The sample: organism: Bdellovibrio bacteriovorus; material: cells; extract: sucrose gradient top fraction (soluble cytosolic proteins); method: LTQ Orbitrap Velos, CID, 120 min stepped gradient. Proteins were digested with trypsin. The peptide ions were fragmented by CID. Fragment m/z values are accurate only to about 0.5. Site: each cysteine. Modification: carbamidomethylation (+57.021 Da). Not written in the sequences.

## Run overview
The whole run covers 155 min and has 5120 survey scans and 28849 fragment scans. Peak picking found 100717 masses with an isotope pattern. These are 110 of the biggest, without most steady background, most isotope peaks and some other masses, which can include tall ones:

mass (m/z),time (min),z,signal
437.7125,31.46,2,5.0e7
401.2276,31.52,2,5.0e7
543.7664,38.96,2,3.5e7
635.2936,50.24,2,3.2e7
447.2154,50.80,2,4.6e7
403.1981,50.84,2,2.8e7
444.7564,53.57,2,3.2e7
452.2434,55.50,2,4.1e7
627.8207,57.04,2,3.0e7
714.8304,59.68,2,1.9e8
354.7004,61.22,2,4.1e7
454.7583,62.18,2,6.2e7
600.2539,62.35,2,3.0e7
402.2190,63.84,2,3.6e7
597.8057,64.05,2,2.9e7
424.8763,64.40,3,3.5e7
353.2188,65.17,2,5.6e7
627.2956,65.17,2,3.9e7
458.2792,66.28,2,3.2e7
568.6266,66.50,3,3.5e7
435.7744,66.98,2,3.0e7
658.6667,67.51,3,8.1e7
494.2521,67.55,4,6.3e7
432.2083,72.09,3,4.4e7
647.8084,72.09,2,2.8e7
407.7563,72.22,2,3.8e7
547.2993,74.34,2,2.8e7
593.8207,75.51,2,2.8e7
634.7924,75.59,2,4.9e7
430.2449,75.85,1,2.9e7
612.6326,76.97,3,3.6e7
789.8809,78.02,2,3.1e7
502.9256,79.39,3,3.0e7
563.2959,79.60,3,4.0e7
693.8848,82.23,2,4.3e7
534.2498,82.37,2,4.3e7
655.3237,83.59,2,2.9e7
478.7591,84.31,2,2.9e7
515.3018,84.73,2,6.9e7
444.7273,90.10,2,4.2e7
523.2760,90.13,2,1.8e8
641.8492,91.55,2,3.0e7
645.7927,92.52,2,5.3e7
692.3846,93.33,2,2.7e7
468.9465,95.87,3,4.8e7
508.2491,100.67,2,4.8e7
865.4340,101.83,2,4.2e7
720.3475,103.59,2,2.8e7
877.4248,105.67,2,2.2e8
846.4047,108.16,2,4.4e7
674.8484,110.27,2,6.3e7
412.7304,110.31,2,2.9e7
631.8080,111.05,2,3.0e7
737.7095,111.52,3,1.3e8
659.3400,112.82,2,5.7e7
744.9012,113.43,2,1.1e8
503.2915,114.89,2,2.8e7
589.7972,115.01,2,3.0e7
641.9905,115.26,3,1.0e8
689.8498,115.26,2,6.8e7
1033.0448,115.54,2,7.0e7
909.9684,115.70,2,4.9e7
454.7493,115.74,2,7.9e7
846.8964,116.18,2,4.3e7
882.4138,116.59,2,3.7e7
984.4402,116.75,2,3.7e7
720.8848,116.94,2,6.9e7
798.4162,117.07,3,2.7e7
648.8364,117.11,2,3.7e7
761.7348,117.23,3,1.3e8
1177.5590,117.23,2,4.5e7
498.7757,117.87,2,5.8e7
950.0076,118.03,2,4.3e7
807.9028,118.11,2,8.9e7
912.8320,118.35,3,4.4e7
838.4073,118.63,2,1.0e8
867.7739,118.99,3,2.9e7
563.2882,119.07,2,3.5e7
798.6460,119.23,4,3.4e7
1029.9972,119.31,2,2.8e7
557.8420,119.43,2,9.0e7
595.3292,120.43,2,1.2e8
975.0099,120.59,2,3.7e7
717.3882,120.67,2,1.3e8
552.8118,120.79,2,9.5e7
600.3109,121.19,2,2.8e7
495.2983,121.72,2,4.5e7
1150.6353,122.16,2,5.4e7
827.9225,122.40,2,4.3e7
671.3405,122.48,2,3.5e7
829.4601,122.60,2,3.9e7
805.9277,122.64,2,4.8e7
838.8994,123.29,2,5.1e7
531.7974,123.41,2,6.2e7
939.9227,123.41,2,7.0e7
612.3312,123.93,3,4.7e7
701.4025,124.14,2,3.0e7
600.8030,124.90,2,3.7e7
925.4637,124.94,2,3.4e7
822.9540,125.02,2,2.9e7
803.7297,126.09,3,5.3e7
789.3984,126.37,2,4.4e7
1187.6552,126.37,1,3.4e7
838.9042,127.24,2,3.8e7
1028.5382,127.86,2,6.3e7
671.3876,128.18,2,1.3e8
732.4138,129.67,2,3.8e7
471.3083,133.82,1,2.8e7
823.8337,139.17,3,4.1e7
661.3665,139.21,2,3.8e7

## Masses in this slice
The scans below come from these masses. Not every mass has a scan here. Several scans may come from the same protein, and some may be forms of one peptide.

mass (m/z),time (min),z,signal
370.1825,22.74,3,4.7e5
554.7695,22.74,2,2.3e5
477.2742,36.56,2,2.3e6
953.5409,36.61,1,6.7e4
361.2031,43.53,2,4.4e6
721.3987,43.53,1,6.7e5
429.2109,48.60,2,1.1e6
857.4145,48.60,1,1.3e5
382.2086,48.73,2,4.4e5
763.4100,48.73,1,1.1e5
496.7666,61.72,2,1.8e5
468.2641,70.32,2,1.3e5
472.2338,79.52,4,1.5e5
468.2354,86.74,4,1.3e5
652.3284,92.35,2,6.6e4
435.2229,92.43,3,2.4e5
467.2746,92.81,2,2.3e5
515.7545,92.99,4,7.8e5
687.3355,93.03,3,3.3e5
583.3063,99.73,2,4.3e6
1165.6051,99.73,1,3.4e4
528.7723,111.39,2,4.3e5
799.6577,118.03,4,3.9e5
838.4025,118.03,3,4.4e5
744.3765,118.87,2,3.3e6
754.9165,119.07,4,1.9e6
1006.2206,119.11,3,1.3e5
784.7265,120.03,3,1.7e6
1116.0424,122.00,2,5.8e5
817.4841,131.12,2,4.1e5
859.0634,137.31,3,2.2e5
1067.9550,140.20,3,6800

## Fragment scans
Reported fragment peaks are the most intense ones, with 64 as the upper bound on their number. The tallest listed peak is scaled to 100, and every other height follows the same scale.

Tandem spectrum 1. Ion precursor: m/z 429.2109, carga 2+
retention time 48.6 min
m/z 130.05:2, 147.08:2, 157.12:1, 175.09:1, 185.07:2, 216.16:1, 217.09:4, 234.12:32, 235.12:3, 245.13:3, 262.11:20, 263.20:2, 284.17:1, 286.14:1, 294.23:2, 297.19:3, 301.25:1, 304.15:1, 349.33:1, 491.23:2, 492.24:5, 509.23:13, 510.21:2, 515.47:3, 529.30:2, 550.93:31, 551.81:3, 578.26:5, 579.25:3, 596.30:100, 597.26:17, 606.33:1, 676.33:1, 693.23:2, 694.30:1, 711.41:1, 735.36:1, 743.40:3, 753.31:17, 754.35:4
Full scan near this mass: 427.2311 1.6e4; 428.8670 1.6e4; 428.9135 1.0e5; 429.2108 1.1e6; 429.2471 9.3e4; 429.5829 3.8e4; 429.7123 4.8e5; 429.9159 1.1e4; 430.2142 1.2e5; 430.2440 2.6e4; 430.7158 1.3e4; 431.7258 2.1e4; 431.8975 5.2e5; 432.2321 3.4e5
First choice: NFSQSFK (99%)
Protein: Mpl protein (mpl, Q6MLQ5)
Labelled peaks: y(1)-NH3+ = 130.05, y(1)+ = 147.08, a(2)+ = 234.12, b(2)-NH3+ = 245.13, b(2)+ = 262.11, y(2)+ = 294.23, y(4)-H2O+ = 491.23, y(4)-NH3+ = 492.24, y(4)+ = 509.23, y(4)+ iso1 = 510.21, y(5)-H2O+ = 578.26, y(5)+ = 596.30, y(5)+ iso1 = 597.26, y(6)+ = 743.40

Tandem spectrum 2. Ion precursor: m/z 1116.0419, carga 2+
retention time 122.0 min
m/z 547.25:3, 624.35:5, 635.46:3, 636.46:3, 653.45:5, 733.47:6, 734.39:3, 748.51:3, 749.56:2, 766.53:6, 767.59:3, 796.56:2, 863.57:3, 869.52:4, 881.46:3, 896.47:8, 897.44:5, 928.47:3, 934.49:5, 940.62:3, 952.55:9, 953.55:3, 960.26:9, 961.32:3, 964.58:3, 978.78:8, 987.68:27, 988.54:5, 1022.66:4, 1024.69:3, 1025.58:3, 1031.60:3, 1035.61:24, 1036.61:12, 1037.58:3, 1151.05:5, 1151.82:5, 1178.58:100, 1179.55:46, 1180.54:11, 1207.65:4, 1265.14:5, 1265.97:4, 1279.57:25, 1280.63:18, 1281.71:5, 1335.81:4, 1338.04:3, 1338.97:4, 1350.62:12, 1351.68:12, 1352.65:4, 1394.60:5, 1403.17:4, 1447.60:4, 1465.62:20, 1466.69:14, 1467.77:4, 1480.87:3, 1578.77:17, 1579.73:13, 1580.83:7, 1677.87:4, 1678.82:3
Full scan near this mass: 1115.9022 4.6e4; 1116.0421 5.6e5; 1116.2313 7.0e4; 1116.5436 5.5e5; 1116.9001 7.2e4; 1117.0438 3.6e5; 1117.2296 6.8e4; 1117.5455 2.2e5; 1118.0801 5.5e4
First choice: GLSPQAVLDATPGQYWDQER (99%)
Protein: Phosphoribosyltransferase domain-containing protein (Bd3218, Q6MIE3)
Labelled peaks: y(4)+ = 547.25, b(7)-H2O+ = 635.46, b(7)+ = 653.45, b(8)-H2O+ = 748.51, b(8)+ = 766.53, b(8)+ iso1 = 767.59, b(9)-H2O+ = 863.57, b(9)+ = 881.46, y(6)+ = 896.47, y(6)+ iso1 = 897.44, b(10)-H2O+ = 934.49, b(10)+ = 952.55, b(10)+ iso1 = 953.55, y(17)++ = 987.68, a(11)+ = 1025.58, b(11)-H2O+ = 1035.61, y(9)+ = 1178.58, y(9)+ iso1 = 1179.55, b(13)+ = 1207.65, y(10)+ = 1279.57, y(10)+ iso1 = 1280.63, b(14)+ = 1335.81, y(11)+ = 1350.62, y(11)+ iso1 = 1351.68, y(12)-H2O+ = 1447.60, y(12)+ = 1465.62, y(12)+ iso1 = 1466.69, b(15)-H2O+ = 1480.87, y(13)+ = 1578.77, y(13)+ iso1 = 1579.73, y(14)+ = 1677.87, y(14)+ iso1 = 1678.82

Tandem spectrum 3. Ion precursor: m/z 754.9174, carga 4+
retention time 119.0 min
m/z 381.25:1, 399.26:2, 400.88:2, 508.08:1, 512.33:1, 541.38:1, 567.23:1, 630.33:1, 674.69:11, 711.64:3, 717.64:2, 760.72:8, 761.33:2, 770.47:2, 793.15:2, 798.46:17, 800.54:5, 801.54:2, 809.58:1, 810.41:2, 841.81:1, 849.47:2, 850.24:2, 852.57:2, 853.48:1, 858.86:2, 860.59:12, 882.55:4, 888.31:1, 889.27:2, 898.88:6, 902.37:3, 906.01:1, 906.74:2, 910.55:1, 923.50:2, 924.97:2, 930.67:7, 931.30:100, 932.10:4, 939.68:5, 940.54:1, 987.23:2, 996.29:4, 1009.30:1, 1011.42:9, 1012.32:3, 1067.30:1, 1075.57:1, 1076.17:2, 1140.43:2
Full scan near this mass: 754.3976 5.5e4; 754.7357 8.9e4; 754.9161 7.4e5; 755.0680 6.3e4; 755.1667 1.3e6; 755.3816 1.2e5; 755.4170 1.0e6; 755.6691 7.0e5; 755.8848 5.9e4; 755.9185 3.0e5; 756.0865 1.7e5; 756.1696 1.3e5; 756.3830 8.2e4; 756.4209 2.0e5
First choice: LIPDGELEEPLIIRPTSETIIGHQFAK (99%)
Protein: Proline--tRNA ligase (proS, Q6MIW2)
Labelled peaks: y(18)+++ = 674.69, y(20)+++ = 760.72, y(21)+++ = 798.46, y(7)+ = 800.54, y(7)+ iso1 = 801.54, y(23)+++ = 860.59, y(25)+++ = 931.30, b(9)+ = 996.29, y(18)++ = 1011.42, y(20)++ = 1140.43

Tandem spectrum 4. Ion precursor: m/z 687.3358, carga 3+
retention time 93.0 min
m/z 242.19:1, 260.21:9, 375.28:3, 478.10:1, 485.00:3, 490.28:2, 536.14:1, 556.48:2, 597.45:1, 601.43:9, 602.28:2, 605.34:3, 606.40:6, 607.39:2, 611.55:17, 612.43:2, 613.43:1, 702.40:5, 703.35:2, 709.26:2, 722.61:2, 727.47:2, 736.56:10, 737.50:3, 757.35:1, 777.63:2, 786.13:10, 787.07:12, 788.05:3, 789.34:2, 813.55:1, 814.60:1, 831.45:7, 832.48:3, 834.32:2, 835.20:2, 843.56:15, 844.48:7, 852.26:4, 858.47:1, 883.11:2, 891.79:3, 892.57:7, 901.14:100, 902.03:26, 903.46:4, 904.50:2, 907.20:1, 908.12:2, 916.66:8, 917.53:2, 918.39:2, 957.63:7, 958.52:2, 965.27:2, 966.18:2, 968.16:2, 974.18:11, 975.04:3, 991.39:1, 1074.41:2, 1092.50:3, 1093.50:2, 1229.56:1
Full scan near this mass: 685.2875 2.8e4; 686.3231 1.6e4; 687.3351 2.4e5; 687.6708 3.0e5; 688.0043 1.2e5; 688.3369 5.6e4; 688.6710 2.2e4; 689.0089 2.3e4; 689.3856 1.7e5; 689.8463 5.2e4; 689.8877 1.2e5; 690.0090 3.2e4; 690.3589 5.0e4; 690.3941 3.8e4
First choice: IDEENRFSTHELVDDLK (99%)
Protein: Mpl protein (mpl, Q6MLQ5)
Labelled peaks: y(2)+ = 260.21, y(3)+ = 375.28, y(8)++ = 485.00, y(4)+ = 490.28, b(5)+ or b(15)+++ = 601.43, b(10)-H2O++ = 606.40, y(15)+++ = 611.55, y(6)+ = 702.40, y(6)+ iso1 = 703.35, b(12)++ = 736.56, b(13)++ = 786.13, y(13)++ = 787.07, y(7)+ = 831.45, y(7)+ iso1 = 832.48, b(14)++ = 843.56, b(15)++ = 901.14, y(15)++ = 916.66, b(16)++ = 957.63, y(16)++ = 974.18, b(9)+ = 1092.50, b(9)+ iso1 = 1093.50, b(10)+ = 1229.56

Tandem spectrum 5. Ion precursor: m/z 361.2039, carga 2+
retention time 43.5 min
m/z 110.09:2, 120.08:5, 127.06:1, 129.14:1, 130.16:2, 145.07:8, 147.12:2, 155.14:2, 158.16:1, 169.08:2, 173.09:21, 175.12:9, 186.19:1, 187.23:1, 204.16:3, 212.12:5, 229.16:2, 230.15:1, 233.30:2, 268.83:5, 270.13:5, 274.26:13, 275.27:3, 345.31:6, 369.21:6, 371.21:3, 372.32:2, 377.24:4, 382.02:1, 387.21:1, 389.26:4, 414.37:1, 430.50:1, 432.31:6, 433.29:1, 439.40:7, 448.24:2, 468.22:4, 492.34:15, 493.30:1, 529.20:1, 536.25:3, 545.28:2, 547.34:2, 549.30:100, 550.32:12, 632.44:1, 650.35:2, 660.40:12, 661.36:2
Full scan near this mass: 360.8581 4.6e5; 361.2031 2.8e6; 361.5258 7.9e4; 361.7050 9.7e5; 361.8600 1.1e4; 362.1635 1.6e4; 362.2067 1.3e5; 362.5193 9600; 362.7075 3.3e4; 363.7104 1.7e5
First choice: ATGFAVR (99%)
Protein: Large ribosomal subunit protein uL16 (rplP, Q6MJ21)
Labelled peaks: Imm-F = 120.08, a(2)+ = 145.07, b(2)+ = 173.09, y(1)+ = 175.12, b(3)-H2O+ = 212.12, y(2)+ = 274.26, y(3)+ = 345.31, b(4)+ = 377.24, y(4)+ = 492.34, y(4)+ iso1 = 493.30, y(5)+ = 549.30, y(5)+ iso1 = 550.32, y(6)+ = 650.35

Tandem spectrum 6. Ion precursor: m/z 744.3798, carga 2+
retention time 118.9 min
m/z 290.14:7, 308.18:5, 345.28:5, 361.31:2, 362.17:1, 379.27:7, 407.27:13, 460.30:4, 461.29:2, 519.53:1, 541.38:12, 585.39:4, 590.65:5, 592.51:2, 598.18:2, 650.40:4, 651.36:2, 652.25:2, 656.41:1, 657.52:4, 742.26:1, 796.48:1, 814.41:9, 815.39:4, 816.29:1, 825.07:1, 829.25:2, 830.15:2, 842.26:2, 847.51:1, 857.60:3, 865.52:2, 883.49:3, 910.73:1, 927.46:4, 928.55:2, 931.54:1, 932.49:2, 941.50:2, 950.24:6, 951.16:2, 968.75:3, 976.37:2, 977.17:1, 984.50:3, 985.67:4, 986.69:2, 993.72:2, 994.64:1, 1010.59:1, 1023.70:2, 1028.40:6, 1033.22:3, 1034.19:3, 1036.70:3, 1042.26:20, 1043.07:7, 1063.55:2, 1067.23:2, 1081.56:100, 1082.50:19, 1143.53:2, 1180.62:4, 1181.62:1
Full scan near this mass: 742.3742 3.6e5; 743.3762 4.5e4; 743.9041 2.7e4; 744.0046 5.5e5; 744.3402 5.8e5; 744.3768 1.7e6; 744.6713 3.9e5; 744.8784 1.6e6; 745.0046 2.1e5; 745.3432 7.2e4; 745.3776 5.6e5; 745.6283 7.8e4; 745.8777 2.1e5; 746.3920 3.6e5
First choice: GSYVPTFIYDPTK (99%)
Protein: Uncharacterized protein (Bd2483, Q6MKC1)
Labelled peaks: b(3)-H2O+ = 290.14, b(3)+ = 308.18, y(3)+ = 345.28, a(4)+ = 379.27, b(4)+ = 407.27, y(4)+ = 460.30, y(9)++ = 541.38, y(7)+ = 883.49, y(8)+ = 984.50, b(9)+ = 1028.40, y(9)-H2O+ = 1063.55, y(9)+ = 1081.56, y(9)+ iso1 = 1082.50, b(10)+ = 1143.53, y(10)+ = 1180.62, y(10)+ iso1 = 1181.62

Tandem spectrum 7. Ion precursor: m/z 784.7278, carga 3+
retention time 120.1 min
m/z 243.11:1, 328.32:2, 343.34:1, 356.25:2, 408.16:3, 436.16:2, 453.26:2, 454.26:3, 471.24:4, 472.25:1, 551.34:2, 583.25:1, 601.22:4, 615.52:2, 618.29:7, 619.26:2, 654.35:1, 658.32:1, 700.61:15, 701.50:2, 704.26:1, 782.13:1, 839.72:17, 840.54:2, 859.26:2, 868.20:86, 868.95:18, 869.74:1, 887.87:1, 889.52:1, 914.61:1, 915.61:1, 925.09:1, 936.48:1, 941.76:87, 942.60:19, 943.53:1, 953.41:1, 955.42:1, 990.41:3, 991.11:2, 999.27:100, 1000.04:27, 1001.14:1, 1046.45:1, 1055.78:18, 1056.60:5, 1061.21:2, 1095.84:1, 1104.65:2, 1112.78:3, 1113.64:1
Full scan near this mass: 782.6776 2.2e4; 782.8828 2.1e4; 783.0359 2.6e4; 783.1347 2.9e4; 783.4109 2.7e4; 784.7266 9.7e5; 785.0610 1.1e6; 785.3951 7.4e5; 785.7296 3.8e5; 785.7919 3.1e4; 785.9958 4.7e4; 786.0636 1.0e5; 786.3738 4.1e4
First choice: GANLDFGDYGLQAVEEGRLTAR (90%)
Protein: Large ribosomal subunit protein uL16 (rplP, Q6MJ21)
Labelled peaks: b(4)+ = 356.25, b(5)-NH3+ = 454.26, b(5)+ = 471.24, b(5)+ iso1 = 472.25, b(6)-NH3+ = 601.22, y(11)++ = 615.52, b(6)+ = 618.29, b(6)+ iso1 = 619.26, y(13)++ = 700.61, y(15)++ = 839.72, y(16)++ = 868.20, b(17)++ = 868.95, y(17)++ = 941.76, y(18)++ = 999.27, y(19)++ = 1055.78, y(20)++ = 1112.78

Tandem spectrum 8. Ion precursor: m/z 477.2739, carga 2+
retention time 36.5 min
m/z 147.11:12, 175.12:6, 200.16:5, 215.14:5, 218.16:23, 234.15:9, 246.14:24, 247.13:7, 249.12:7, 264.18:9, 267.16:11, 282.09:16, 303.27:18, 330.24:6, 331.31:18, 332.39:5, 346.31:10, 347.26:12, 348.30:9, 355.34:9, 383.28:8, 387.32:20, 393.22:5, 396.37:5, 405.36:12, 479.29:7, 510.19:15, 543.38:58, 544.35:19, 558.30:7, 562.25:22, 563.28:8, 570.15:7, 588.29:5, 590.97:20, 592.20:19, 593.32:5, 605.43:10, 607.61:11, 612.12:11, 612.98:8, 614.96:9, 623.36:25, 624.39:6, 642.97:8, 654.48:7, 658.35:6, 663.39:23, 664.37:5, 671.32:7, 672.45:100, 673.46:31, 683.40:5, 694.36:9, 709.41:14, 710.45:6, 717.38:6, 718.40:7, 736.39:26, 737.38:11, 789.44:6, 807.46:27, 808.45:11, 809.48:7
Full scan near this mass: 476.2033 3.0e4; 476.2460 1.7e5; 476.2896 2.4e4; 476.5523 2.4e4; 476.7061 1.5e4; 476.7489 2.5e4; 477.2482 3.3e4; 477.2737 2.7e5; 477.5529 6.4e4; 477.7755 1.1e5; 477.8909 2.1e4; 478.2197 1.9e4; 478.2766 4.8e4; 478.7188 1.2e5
First choice: GSHEVLLAK (99%)
Protein: Mpl protein (mpl, Q6MLQ5)
Labelled peaks: y(1)+ = 147.11, y(2)-H2O+ = 200.16, y(2)+ = 218.16, b(3)-H2O+ = 264.18, b(3)+ = 282.09, y(3)+ = 331.31, b(4)-H2O+ = 393.22, y(7)++ = 405.36, b(5)+ = 510.19, y(5)+ = 543.38, y(5)+ iso1 = 544.35, b(6)+ = 623.36, b(6)+ iso1 = 624.39, y(6)-H2O+ = 654.48, y(6)+ = 672.45, y(6)+ iso1 = 673.46, b(7)-H2O+ = 718.40, b(7)+ = 736.39, b(7)+ iso1 = 737.38, b(8)-H2O+ = 789.44, b(8)+ = 807.46, b(8)+ iso1 = 808.45

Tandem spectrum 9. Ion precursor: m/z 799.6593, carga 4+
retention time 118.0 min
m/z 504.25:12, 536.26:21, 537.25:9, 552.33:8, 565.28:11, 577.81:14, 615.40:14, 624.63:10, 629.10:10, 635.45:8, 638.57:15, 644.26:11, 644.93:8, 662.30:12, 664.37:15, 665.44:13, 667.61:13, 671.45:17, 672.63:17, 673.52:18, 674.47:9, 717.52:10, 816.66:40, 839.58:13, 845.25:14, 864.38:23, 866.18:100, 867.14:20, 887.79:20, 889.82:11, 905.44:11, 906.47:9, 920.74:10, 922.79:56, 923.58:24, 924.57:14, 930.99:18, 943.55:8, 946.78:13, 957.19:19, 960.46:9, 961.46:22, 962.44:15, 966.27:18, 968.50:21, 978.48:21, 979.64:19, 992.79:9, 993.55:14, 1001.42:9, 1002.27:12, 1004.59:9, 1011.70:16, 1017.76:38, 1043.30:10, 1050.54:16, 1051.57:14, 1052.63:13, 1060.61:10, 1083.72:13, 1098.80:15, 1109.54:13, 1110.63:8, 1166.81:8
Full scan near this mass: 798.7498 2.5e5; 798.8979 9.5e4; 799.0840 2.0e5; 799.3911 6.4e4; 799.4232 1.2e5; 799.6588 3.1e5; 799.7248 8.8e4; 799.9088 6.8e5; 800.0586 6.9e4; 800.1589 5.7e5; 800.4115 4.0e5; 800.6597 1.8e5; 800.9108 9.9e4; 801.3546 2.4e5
First choice: AENLHPKPDFVIVGNVISASNEEAQELM[Oxidation]K (99%)
Protein: Mpl protein (mpl, Q6MLQ5)
Labelled peaks: y(4)+ = 536.26, y(4)+ iso1 = 537.25, b(5)+ = 565.28, b(6)+ = 662.30, y(5)+ = 664.37, b(15)++ = 816.66, y(7)+ = 864.38, b(16)++ = 866.18, b(17)++ = 922.79, y(8)+ = 993.55, b(22)++ = 1166.81

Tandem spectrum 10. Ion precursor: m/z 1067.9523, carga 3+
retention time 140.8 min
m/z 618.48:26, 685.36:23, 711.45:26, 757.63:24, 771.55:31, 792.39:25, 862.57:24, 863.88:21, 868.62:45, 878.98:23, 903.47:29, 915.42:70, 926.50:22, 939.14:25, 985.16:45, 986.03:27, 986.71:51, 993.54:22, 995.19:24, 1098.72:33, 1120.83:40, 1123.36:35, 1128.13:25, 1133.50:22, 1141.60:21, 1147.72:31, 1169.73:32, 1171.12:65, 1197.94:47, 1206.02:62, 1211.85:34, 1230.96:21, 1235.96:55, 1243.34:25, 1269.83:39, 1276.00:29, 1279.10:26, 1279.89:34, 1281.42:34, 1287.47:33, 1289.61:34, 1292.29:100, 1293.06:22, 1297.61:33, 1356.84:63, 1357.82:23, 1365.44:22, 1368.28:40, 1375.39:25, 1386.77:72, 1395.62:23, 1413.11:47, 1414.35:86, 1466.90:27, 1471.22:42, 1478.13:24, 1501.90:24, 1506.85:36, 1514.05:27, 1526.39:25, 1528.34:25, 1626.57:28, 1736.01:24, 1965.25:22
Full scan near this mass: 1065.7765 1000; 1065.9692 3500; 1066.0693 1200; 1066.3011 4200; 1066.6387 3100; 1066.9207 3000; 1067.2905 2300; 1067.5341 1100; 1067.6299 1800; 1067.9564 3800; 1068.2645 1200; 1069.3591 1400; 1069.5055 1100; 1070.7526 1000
First choice: none found

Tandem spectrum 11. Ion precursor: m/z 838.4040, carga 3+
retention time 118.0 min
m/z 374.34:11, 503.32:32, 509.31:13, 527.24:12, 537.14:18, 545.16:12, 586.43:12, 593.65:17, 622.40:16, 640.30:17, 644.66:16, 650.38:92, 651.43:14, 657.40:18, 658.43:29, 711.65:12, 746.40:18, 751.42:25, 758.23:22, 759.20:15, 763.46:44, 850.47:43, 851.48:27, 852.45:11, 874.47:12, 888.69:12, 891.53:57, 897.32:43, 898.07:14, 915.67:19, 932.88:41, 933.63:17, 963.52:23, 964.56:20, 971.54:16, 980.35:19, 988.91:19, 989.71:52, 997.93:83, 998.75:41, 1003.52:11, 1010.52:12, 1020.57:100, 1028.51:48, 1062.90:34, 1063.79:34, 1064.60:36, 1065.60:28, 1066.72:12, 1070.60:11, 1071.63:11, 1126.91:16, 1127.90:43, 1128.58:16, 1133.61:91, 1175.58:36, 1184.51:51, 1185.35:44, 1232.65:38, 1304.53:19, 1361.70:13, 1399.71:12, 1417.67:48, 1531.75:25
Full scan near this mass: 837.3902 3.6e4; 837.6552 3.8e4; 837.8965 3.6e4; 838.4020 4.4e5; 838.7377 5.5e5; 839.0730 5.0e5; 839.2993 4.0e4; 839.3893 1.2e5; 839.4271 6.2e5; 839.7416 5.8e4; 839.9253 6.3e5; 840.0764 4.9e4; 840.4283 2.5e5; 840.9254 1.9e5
First choice: TPDERFPGAVDTYTIEALM[Oxidation]QDK (99%)
Protein: Proline--tRNA ligase (proS, Q6MIW2)
Labelled peaks: y(4)+ = 537.14, b(11)++ = 593.65, y(5)+ = 650.38, y(5)+ iso1 = 651.43, b(6)+ = 746.40, y(7)+ = 850.47, y(7)+ iso1 = 851.48, b(16)++ = 897.32, b(17)++ = 932.88, y(8)+ = 963.52, b(9)+ = 971.54, b(18)++ = 988.91, b(19)++ = 1062.90, y(9)+ = 1064.60, y(9)+ iso1 = 1065.60, b(10)+ = 1070.60, b(20)++ = 1126.91, b(21)++ = 1184.51

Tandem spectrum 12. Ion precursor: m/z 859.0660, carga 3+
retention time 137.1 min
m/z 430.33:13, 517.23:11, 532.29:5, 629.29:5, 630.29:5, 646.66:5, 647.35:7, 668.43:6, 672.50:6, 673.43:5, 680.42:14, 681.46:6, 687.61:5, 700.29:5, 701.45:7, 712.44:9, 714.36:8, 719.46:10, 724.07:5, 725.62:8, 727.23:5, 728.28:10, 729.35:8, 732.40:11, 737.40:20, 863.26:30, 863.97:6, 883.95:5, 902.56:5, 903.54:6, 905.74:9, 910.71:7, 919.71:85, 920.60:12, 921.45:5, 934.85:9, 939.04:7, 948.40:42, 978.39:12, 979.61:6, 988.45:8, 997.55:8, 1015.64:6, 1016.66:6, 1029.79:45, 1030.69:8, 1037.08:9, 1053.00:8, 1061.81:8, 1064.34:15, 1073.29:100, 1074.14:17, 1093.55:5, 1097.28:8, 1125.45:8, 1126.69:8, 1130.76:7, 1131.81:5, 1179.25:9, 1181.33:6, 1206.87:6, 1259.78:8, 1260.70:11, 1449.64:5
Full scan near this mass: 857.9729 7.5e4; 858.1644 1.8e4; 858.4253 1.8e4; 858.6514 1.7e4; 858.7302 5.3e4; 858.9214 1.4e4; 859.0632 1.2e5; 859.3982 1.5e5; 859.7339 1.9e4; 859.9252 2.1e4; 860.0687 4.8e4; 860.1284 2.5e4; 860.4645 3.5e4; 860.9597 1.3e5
First choice: no confident match

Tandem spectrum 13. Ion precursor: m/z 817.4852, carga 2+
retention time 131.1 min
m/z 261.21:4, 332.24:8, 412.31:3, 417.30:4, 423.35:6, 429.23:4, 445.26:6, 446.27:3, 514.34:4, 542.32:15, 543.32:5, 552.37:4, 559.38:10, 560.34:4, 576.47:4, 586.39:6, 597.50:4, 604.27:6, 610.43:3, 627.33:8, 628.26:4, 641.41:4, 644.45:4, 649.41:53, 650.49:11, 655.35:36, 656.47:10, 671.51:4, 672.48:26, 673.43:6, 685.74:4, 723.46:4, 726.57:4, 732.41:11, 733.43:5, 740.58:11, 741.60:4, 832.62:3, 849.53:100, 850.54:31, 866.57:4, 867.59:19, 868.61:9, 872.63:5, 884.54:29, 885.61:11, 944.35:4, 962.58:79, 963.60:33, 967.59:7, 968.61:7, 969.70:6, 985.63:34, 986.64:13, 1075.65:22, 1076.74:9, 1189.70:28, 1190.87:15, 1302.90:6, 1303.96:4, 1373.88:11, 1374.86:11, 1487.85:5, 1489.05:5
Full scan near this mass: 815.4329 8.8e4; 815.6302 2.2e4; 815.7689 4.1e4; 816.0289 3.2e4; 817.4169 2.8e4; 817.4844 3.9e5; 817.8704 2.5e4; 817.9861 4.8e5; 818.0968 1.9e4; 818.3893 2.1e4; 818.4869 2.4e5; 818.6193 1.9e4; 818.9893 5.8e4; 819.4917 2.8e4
First choice: FIALNLIVTPEYLK (99%)
Protein: Phosphoribosyltransferase domain-containing protein (Bd3218, Q6MIE3)
Labelled peaks: b(2)+ = 261.21, b(3)+ = 332.24, a(4)+ = 417.30, y(3)+ = 423.35, b(4)+ = 445.26, b(5)-NH3+ = 542.32, b(5)-NH3+ iso1 = 543.32, y(4)+ = 552.37, b(5)+ = 559.38, b(5)+ iso1 = 560.34, y(10)-H2O++ = 586.39, a(6)+ = 644.45, y(5)+ = 649.41, y(5)+ iso1 = 650.49, b(6)-NH3+ = 655.35, b(6)-NH3+ iso1 = 656.47, b(6)+ = 672.48, b(6)+ iso1 = 673.43, y(6)-H2O+ = 732.41, y(7)+ = 849.53, y(7)+ iso1 = 850.54, b(8)-H2O+ = 866.57, b(8)-NH3+ = 867.59, b(8)-NH3+ iso1 = 868.61, b(8)+ = 884.54, b(8)+ iso1 = 885.61, y(8)+ = 962.58, y(8)+ iso1 = 963.60, b(9)-H2O+ = 967.59, b(9)-NH3+ = 968.61, b(9)-NH3+ iso1 = 969.70, b(9)+ = 985.63, b(9)+ iso1 = 986.64, y(9)+ = 1075.65, y(9)+ iso1 = 1076.74, y(10)+ = 1189.70, y(10)+ iso1 = 1190.87, y(11)+ = 1302.90, y(11)+ iso1 = 1303.96, y(12)+ = 1373.88, b(12)+ = 1374.86, b(13)+ = 1487.85, b(13)+ iso1 = 1489.05

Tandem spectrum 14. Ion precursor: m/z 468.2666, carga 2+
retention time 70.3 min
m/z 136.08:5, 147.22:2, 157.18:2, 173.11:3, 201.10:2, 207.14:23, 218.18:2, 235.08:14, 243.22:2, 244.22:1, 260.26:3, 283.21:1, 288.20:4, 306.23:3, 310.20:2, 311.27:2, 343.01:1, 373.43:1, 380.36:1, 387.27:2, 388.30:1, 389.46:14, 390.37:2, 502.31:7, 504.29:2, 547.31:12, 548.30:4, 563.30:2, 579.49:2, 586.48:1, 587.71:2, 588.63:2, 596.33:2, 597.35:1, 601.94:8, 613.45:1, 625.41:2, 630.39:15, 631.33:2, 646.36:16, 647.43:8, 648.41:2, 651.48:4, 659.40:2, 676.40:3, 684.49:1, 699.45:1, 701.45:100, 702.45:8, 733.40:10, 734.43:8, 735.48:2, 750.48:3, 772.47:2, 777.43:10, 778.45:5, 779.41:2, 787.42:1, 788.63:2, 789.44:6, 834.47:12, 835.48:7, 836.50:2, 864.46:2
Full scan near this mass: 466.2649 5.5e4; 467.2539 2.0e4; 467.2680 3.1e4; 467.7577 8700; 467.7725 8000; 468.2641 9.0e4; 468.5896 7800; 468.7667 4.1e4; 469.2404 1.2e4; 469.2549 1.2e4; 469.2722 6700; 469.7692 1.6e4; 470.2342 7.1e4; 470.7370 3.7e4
First choice: AYAQELLK (99%)
Protein: Mevalonate kinase (Bd1628, Q6MMK0)
Labelled peaks: Imm-Y = 136.08, a(2)+ = 207.14, b(2)+ = 235.08, y(2)-NH3+ = 243.22, y(2)+ = 260.26, b(3)-H2O+ = 288.20, b(3)+ = 306.23, y(4)+ = 502.31, y(5)+ = 630.39, y(5)+ iso1 = 631.33, b(6)+ = 676.40, y(6)+ = 701.45, y(6)+ iso1 = 702.45, b(7)+ = 789.44, y(7)+ = 864.46

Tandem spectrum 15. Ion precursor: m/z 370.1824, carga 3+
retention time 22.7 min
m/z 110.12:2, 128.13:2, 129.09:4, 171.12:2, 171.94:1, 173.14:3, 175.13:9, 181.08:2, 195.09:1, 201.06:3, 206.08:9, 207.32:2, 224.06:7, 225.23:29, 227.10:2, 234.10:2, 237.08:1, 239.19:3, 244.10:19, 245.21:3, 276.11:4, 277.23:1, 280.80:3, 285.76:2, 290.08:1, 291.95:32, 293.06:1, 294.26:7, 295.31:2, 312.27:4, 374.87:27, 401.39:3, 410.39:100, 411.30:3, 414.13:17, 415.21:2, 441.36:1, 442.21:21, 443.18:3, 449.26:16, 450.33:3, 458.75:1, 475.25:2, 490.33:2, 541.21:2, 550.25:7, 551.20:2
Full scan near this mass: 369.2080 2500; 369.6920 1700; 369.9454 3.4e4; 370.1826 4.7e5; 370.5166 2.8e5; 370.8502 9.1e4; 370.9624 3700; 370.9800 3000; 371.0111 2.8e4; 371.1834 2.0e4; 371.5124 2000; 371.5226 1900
First choice: ECAVVTHHR (99%)
Protein: Proline--tRNA ligase (proS, Q6MIW2)
Labelled peaks: y(1)+ = 175.13, y(3)++ = 225.23, y(2)+ = 312.27, y(6)++ = 374.87, y(7)++ = 410.39, b(4)-H2O+ = 442.21, b(4)-H2O+ iso1 = 443.18, y(3)+ = 449.26, y(3)+ iso1 = 450.33, y(4)+ = 550.25, y(4)+ iso1 = 551.20

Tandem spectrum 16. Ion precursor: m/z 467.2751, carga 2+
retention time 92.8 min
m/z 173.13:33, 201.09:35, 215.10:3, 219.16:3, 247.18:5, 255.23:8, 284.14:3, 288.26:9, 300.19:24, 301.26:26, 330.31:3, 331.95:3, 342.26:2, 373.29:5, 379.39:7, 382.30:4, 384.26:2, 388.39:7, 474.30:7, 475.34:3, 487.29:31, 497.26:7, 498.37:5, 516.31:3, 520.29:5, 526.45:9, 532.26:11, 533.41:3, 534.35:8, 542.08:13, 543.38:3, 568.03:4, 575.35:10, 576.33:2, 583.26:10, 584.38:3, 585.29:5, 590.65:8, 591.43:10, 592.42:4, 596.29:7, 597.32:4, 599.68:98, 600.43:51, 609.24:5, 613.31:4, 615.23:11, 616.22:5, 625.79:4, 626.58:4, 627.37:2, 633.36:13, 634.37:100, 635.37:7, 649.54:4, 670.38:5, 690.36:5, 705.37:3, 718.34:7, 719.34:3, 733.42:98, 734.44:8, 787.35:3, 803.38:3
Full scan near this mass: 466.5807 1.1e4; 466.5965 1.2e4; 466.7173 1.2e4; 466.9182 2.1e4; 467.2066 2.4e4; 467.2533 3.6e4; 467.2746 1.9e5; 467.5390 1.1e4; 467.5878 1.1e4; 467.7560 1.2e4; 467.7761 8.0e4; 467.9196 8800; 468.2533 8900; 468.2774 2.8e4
First choice: SLVFSVPGK (99%)
Protein: Mevalonate kinase (Bd1628, Q6MMK0)
Labelled peaks: a(2)+ = 173.13, b(2)+ = 201.09, y(3)-NH3+ = 284.14, b(3)+ = 300.19, y(3)+ = 301.26, y(4)-H2O+ = 382.30, y(5)+ = 487.29, b(5)-H2O+ = 516.31, b(5)+ = 534.35, b(6)+ = 633.36, y(6)+ = 634.37, y(6)+ iso1 = 635.37, y(7)+ = 733.42, y(7)+ iso1 = 734.44, b(8)+ = 787.35

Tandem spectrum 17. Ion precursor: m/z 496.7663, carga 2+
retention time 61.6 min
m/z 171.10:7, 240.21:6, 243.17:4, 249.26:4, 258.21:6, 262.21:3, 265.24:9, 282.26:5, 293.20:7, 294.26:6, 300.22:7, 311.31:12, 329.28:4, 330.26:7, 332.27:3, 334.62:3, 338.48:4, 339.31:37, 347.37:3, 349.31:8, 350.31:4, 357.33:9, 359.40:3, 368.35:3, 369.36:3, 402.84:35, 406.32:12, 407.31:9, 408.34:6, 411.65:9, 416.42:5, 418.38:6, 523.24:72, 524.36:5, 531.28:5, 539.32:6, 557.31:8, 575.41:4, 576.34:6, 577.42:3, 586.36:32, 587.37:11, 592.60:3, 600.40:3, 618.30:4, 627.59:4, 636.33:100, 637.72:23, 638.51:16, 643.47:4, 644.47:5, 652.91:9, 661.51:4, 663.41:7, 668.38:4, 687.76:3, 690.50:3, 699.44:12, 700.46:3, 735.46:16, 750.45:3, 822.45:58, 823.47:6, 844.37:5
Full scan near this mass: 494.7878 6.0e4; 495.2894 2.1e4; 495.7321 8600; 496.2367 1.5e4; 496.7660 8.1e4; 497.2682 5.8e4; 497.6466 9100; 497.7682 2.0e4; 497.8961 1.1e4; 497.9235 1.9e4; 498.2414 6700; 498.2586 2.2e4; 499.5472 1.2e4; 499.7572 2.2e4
First choice: GLSVLSSSDK (99%)
Protein: Mevalonate kinase (Bd1628, Q6MMK0)
Labelled peaks: b(2)+ = 171.10, b(3)-H2O+ = 240.21, b(3)+ = 258.21, y(2)+ = 262.21, a(4)+ = 329.28, b(4)-H2O+ = 339.31, y(3)+ = 349.31, b(4)+ = 357.33, y(8)-H2O++ = 402.84, y(8)++ = 411.65, y(5)+ = 523.24, y(5)+ iso1 = 524.36, b(6)-H2O+ = 539.32, b(6)+ = 557.31, y(6)-H2O+ = 618.30, y(6)+ = 636.33, b(7)+ = 644.47, y(7)+ = 735.46, y(8)+ = 822.45, y(8)+ iso1 = 823.47

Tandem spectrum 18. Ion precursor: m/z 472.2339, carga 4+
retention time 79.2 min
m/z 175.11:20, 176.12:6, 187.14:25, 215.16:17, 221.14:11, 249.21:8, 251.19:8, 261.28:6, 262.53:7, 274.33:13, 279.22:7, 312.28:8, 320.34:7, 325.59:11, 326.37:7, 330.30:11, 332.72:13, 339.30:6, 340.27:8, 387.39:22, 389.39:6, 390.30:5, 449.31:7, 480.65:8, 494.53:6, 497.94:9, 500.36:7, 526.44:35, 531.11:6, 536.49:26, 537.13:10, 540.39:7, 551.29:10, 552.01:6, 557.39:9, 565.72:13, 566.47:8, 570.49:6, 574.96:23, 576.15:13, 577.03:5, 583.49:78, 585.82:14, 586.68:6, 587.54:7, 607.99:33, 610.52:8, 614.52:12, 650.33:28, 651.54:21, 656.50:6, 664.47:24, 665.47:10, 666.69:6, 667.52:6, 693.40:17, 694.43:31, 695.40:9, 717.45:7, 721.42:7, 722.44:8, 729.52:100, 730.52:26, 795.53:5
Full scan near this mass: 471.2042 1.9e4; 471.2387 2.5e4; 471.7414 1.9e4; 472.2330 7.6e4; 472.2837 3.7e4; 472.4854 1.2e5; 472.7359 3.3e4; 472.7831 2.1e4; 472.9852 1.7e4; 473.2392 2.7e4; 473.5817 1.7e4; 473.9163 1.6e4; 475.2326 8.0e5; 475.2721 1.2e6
First choice: IM[Oxidation]FQNANGLGFEVHHR (99%)
Protein: Mpl protein (mpl, Q6MLQ5)
Labelled peaks: y(1)+ = 175.11, b(2)+ = 261.28, y(2)+ = 312.28, y(3)+ = 449.31, y(8)++ = 497.94, y(9)++ = 526.44, y(10)++ = 583.49, b(5)+ = 650.33, a(6)+ = 693.40, b(6)+ = 721.42

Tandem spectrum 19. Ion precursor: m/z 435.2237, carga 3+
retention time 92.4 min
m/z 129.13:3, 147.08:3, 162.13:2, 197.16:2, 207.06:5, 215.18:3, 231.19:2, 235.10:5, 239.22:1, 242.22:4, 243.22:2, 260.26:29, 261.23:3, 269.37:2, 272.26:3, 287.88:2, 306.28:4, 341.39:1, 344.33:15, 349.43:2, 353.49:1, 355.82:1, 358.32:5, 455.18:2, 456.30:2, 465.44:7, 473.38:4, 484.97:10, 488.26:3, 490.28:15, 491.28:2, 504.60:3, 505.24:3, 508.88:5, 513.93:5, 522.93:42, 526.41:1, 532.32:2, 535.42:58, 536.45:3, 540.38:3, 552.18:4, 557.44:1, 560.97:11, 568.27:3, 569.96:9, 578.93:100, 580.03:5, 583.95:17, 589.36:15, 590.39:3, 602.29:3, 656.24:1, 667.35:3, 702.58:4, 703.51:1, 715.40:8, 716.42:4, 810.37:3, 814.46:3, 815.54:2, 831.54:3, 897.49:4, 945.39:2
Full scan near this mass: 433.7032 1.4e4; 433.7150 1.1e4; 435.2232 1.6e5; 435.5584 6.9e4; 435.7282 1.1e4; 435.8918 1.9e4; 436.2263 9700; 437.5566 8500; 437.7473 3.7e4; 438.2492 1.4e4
Compared with scan 4, the neutral mass is about 756.34 Da lighter. The peaks in common include scan 4's y(2)+, y(4)+, y(6)+, y(7)+ and y(8)++. Shifted by that mass, divided by the ion's charge: that scan's b(14)++ to 465.44 (b(8)++ here), b(15)++ to 522.93 (b(9)++ here).
First choice: FSTHELVDDLK (99%)
Protein: Mpl protein (mpl, Q6MLQ5)
Labelled peaks: y(1)-H2O+ = 129.13, y(1)+ = 147.08, b(2)+ = 235.10, y(2)-H2O+ = 242.22, y(2)+ = 260.26, b(8)++ = 465.44, y(8)++ = 484.97, y(4)+ = 490.28, y(4)+ iso1 = 491.28, b(9)++ = 522.93, y(9)++ = 535.42, y(10)-H2O++ = 569.96, y(10)++ = 578.93, y(5)+ = 589.36, y(5)+ iso1 = 590.39, b(5)+ = 602.29, y(6)+ = 702.58, y(6)+ iso1 = 703.51, b(6)+ = 715.40, b(6)+ iso1 = 716.42, b(7)+ = 814.46, b(7)+ iso1 = 815.54, y(7)+ = 831.54

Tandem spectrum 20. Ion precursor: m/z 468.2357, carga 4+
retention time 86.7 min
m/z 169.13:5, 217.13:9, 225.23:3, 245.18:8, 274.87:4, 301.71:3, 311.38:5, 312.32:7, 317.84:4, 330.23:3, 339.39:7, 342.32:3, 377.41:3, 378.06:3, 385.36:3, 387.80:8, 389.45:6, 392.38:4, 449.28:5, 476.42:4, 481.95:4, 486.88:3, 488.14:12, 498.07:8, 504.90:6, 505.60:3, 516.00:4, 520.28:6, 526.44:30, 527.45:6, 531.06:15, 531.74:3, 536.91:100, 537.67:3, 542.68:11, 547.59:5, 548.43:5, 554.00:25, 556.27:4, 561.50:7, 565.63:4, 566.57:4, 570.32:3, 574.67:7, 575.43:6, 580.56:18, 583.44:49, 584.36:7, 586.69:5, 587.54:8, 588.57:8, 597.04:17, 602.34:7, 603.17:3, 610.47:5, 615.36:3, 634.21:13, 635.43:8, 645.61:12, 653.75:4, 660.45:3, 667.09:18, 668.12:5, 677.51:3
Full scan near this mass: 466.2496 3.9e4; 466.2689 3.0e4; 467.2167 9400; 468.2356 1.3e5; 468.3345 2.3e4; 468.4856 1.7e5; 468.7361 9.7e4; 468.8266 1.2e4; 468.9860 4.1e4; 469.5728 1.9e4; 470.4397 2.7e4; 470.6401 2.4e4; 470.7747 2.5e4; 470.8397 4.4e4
Relative to scan 18, this peptide measures about 15.99 Da lighter. Shared peaks include scan 18's y(2)+, y(3)+, y(9)++ and y(10)++. Moved by the same mass: that scan's b(2)+ to 245.18, b(5)+ to 634.21.
First choice: IMFQNANGLGFEVHHR (99%)
Protein: Mpl protein (mpl, Q6MLQ5)
Labelled peaks: a(2)+ = 217.13, b(2)+ = 245.18, y(2)+ = 312.32, y(3)+ = 449.28, b(4)+ = 520.28, y(9)++ = 526.44, y(14)-H2O+++ = 536.91, y(14)+++ = 542.68, y(4)+ = 548.43, y(10)++ = 583.44, b(5)+ = 634.21, y(12)-H2O++ = 667.09

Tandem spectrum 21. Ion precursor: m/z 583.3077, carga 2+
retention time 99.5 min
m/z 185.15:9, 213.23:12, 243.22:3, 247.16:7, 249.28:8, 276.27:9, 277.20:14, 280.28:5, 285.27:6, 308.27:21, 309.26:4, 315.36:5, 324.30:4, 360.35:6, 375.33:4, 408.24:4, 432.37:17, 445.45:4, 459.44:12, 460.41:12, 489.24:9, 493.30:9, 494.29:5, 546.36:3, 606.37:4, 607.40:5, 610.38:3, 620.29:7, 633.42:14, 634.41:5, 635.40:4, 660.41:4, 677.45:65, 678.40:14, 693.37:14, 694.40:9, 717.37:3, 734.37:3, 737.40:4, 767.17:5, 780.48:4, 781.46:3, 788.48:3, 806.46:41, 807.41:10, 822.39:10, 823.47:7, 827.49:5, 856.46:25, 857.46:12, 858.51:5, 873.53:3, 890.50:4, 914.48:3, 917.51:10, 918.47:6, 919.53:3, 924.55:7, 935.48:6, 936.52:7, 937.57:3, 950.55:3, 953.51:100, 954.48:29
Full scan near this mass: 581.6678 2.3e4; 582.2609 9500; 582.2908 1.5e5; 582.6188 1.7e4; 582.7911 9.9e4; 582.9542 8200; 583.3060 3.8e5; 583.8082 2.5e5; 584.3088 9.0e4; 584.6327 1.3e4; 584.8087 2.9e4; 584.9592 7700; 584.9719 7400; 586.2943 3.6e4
First choice: VLFEMNGVTR (99%)
Protein: Large ribosomal subunit protein uL16 (rplP, Q6MJ21)
Labelled peaks: a(2)+ = 185.15, b(2)+ = 213.23, y(2)+ = 276.27, b(3)+ = 360.35, y(3)+ = 375.33, y(4)+ = 432.37, b(4)+ = 489.24, y(5)+ = 546.36, b(5)+ = 620.29, y(6)-NH3+ = 660.41, y(6)+ = 677.45, y(6)+ iso1 = 678.40, b(6)-NH3+ = 717.37, b(6)+ = 734.37, y(7)-H2O+ = 788.48, y(7)+ = 806.46, y(7)+ iso1 = 807.41, b(8)-NH3+ = 873.53, b(8)+ = 890.50, y(8)-H2O+ = 935.48, y(8)-NH3+ = 936.52, y(8)-NH3+ iso1 = 937.57, y(8)+ = 953.51, y(8)+ iso1 = 954.48

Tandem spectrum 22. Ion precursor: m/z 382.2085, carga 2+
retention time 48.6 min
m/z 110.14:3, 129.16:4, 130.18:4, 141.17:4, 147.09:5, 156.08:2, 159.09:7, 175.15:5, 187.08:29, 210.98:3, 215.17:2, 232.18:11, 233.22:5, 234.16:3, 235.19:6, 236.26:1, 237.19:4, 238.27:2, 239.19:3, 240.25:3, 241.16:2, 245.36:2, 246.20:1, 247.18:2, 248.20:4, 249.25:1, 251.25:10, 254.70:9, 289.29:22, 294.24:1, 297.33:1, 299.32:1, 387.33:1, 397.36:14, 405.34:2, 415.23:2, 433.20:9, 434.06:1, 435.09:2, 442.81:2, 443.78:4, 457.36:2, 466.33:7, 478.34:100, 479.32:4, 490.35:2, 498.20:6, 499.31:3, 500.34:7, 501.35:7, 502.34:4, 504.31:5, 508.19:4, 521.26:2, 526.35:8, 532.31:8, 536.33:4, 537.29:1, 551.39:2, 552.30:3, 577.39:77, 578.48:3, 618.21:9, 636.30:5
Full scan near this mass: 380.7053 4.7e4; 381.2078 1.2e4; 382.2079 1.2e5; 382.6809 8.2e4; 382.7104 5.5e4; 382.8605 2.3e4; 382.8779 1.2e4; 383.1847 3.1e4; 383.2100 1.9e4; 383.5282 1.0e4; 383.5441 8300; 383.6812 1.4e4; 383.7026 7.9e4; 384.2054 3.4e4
First choice: GEVFVGR (95%)
Protein: Proline--tRNA ligase (proS, Q6MIW2)
Labelled peaks: a(2)+ = 159.09, y(1)+ = 175.15, b(2)+ = 187.08, y(2)-NH3+ = 215.17, y(2)+ = 232.18, y(5)++ = 289.29, b(4)-H2O+ = 415.23, b(4)+ = 433.20, b(4)+ iso1 = 434.06, y(4)+ = 478.34, y(4)+ iso1 = 479.32, a(5)+ = 504.31, b(5)+ = 532.31, y(5)+ = 577.39, y(5)+ iso1 = 578.48

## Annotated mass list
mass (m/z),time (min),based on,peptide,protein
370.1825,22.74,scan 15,ECAVVTHHR,proS
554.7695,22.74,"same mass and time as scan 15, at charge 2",ECAVVTHHR,proS
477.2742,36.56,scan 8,GSHEVLLAK,mpl
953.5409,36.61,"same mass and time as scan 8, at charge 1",GSHEVLLAK,mpl
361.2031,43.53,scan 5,ATGFAVR,rplP
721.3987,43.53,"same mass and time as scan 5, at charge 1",ATGFAVR,rplP
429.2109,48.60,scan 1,NFSQSFK,mpl
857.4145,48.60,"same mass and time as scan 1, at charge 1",NFSQSFK,mpl
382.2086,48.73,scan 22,GEVFVGR,proS
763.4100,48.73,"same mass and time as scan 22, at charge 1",GEVFVGR,proS
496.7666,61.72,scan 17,GLSVLSSSDK,Mevalonate kinase (Q6MMK0)
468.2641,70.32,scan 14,AYAQELLK,Mevalonate kinase (Q6MMK0)
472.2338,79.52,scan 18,IM[Oxidation]FQNANGLGFEVHHR,mpl
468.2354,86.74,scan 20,IMFQNANGLGFEVHHR,mpl
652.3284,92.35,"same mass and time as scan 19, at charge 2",FSTHELVDDLK,mpl
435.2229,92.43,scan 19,FSTHELVDDLK,mpl
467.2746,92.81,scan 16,SLVFSVPGK,Mevalonate kinase (Q6MMK0)
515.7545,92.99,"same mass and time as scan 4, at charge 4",IDEENRFSTHELVDDLK,mpl
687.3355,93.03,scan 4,IDEENRFSTHELVDDLK,mpl
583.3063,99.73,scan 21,VLFEMNGVTR,rplP
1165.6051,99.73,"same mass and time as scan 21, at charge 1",VLFEMNGVTR,rplP
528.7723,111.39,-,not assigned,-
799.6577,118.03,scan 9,AENLHPKPDFVIVGNVISASNEEAQELM[Oxidation]K,mpl
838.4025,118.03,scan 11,TPDERFPGAVDTYTIEALM[Oxidation]QDK,proS
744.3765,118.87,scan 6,GSYVPTFIYDPTK,Uncharacterized protein (Q6MKC1)
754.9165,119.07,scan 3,LIPDGELEEPLIIRPTSETIIGHQFAK,proS
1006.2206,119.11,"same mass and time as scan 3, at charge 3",LIPDGELEEPLIIRPTSETIIGHQFAK,proS
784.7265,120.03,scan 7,GANLDFGDYGLQAVEEGRLTAR,rplP
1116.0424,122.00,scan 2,GLSPQAVLDATPGQYWDQER,Phosphoribosyltransferase domain-containing protein (Q6MIE3)
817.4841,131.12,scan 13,FIALNLIVTPEYLK,Phosphoribosyltransferase domain-containing protein (Q6MIE3)
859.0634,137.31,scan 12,not assigned,-
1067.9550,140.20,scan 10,not assigned,-

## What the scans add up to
- Scans 1, 4, 8, 9, 18, 19 and 20: 6 peptides of Mpl protein (mpl, Q6MLQ5). These scans cover residues 43-71, 130-136, 241-256, 371-379 and 386-402 of its 451 residues.
- Scans 2 and 13: 2 peptides of Phosphoribosyltransferase domain-containing protein (Bd3218, Q6MIE3). These scans cover residues 187-200 and 219-238 of its 262 residues.
- Scans 3, 11, 15 and 22: 4 peptides of Proline--tRNA ligase (proS, Q6MIW2). These scans cover residues 90-98, 107-133, 211-232 and 374-380 of its 499 residues.
- Scans 5, 7 and 21: 3 peptides of Large ribosomal subunit protein uL16 (rplP, Q6MJ21). These scans cover residues 17-45 and 102-111 of its 135 residues.
- Scans 14, 16 and 17: 3 peptides of Mevalonate kinase (Bd1628, Q6MMK0). These scans cover residues 2-10, 217-224 and 279-288 of its 299 residues.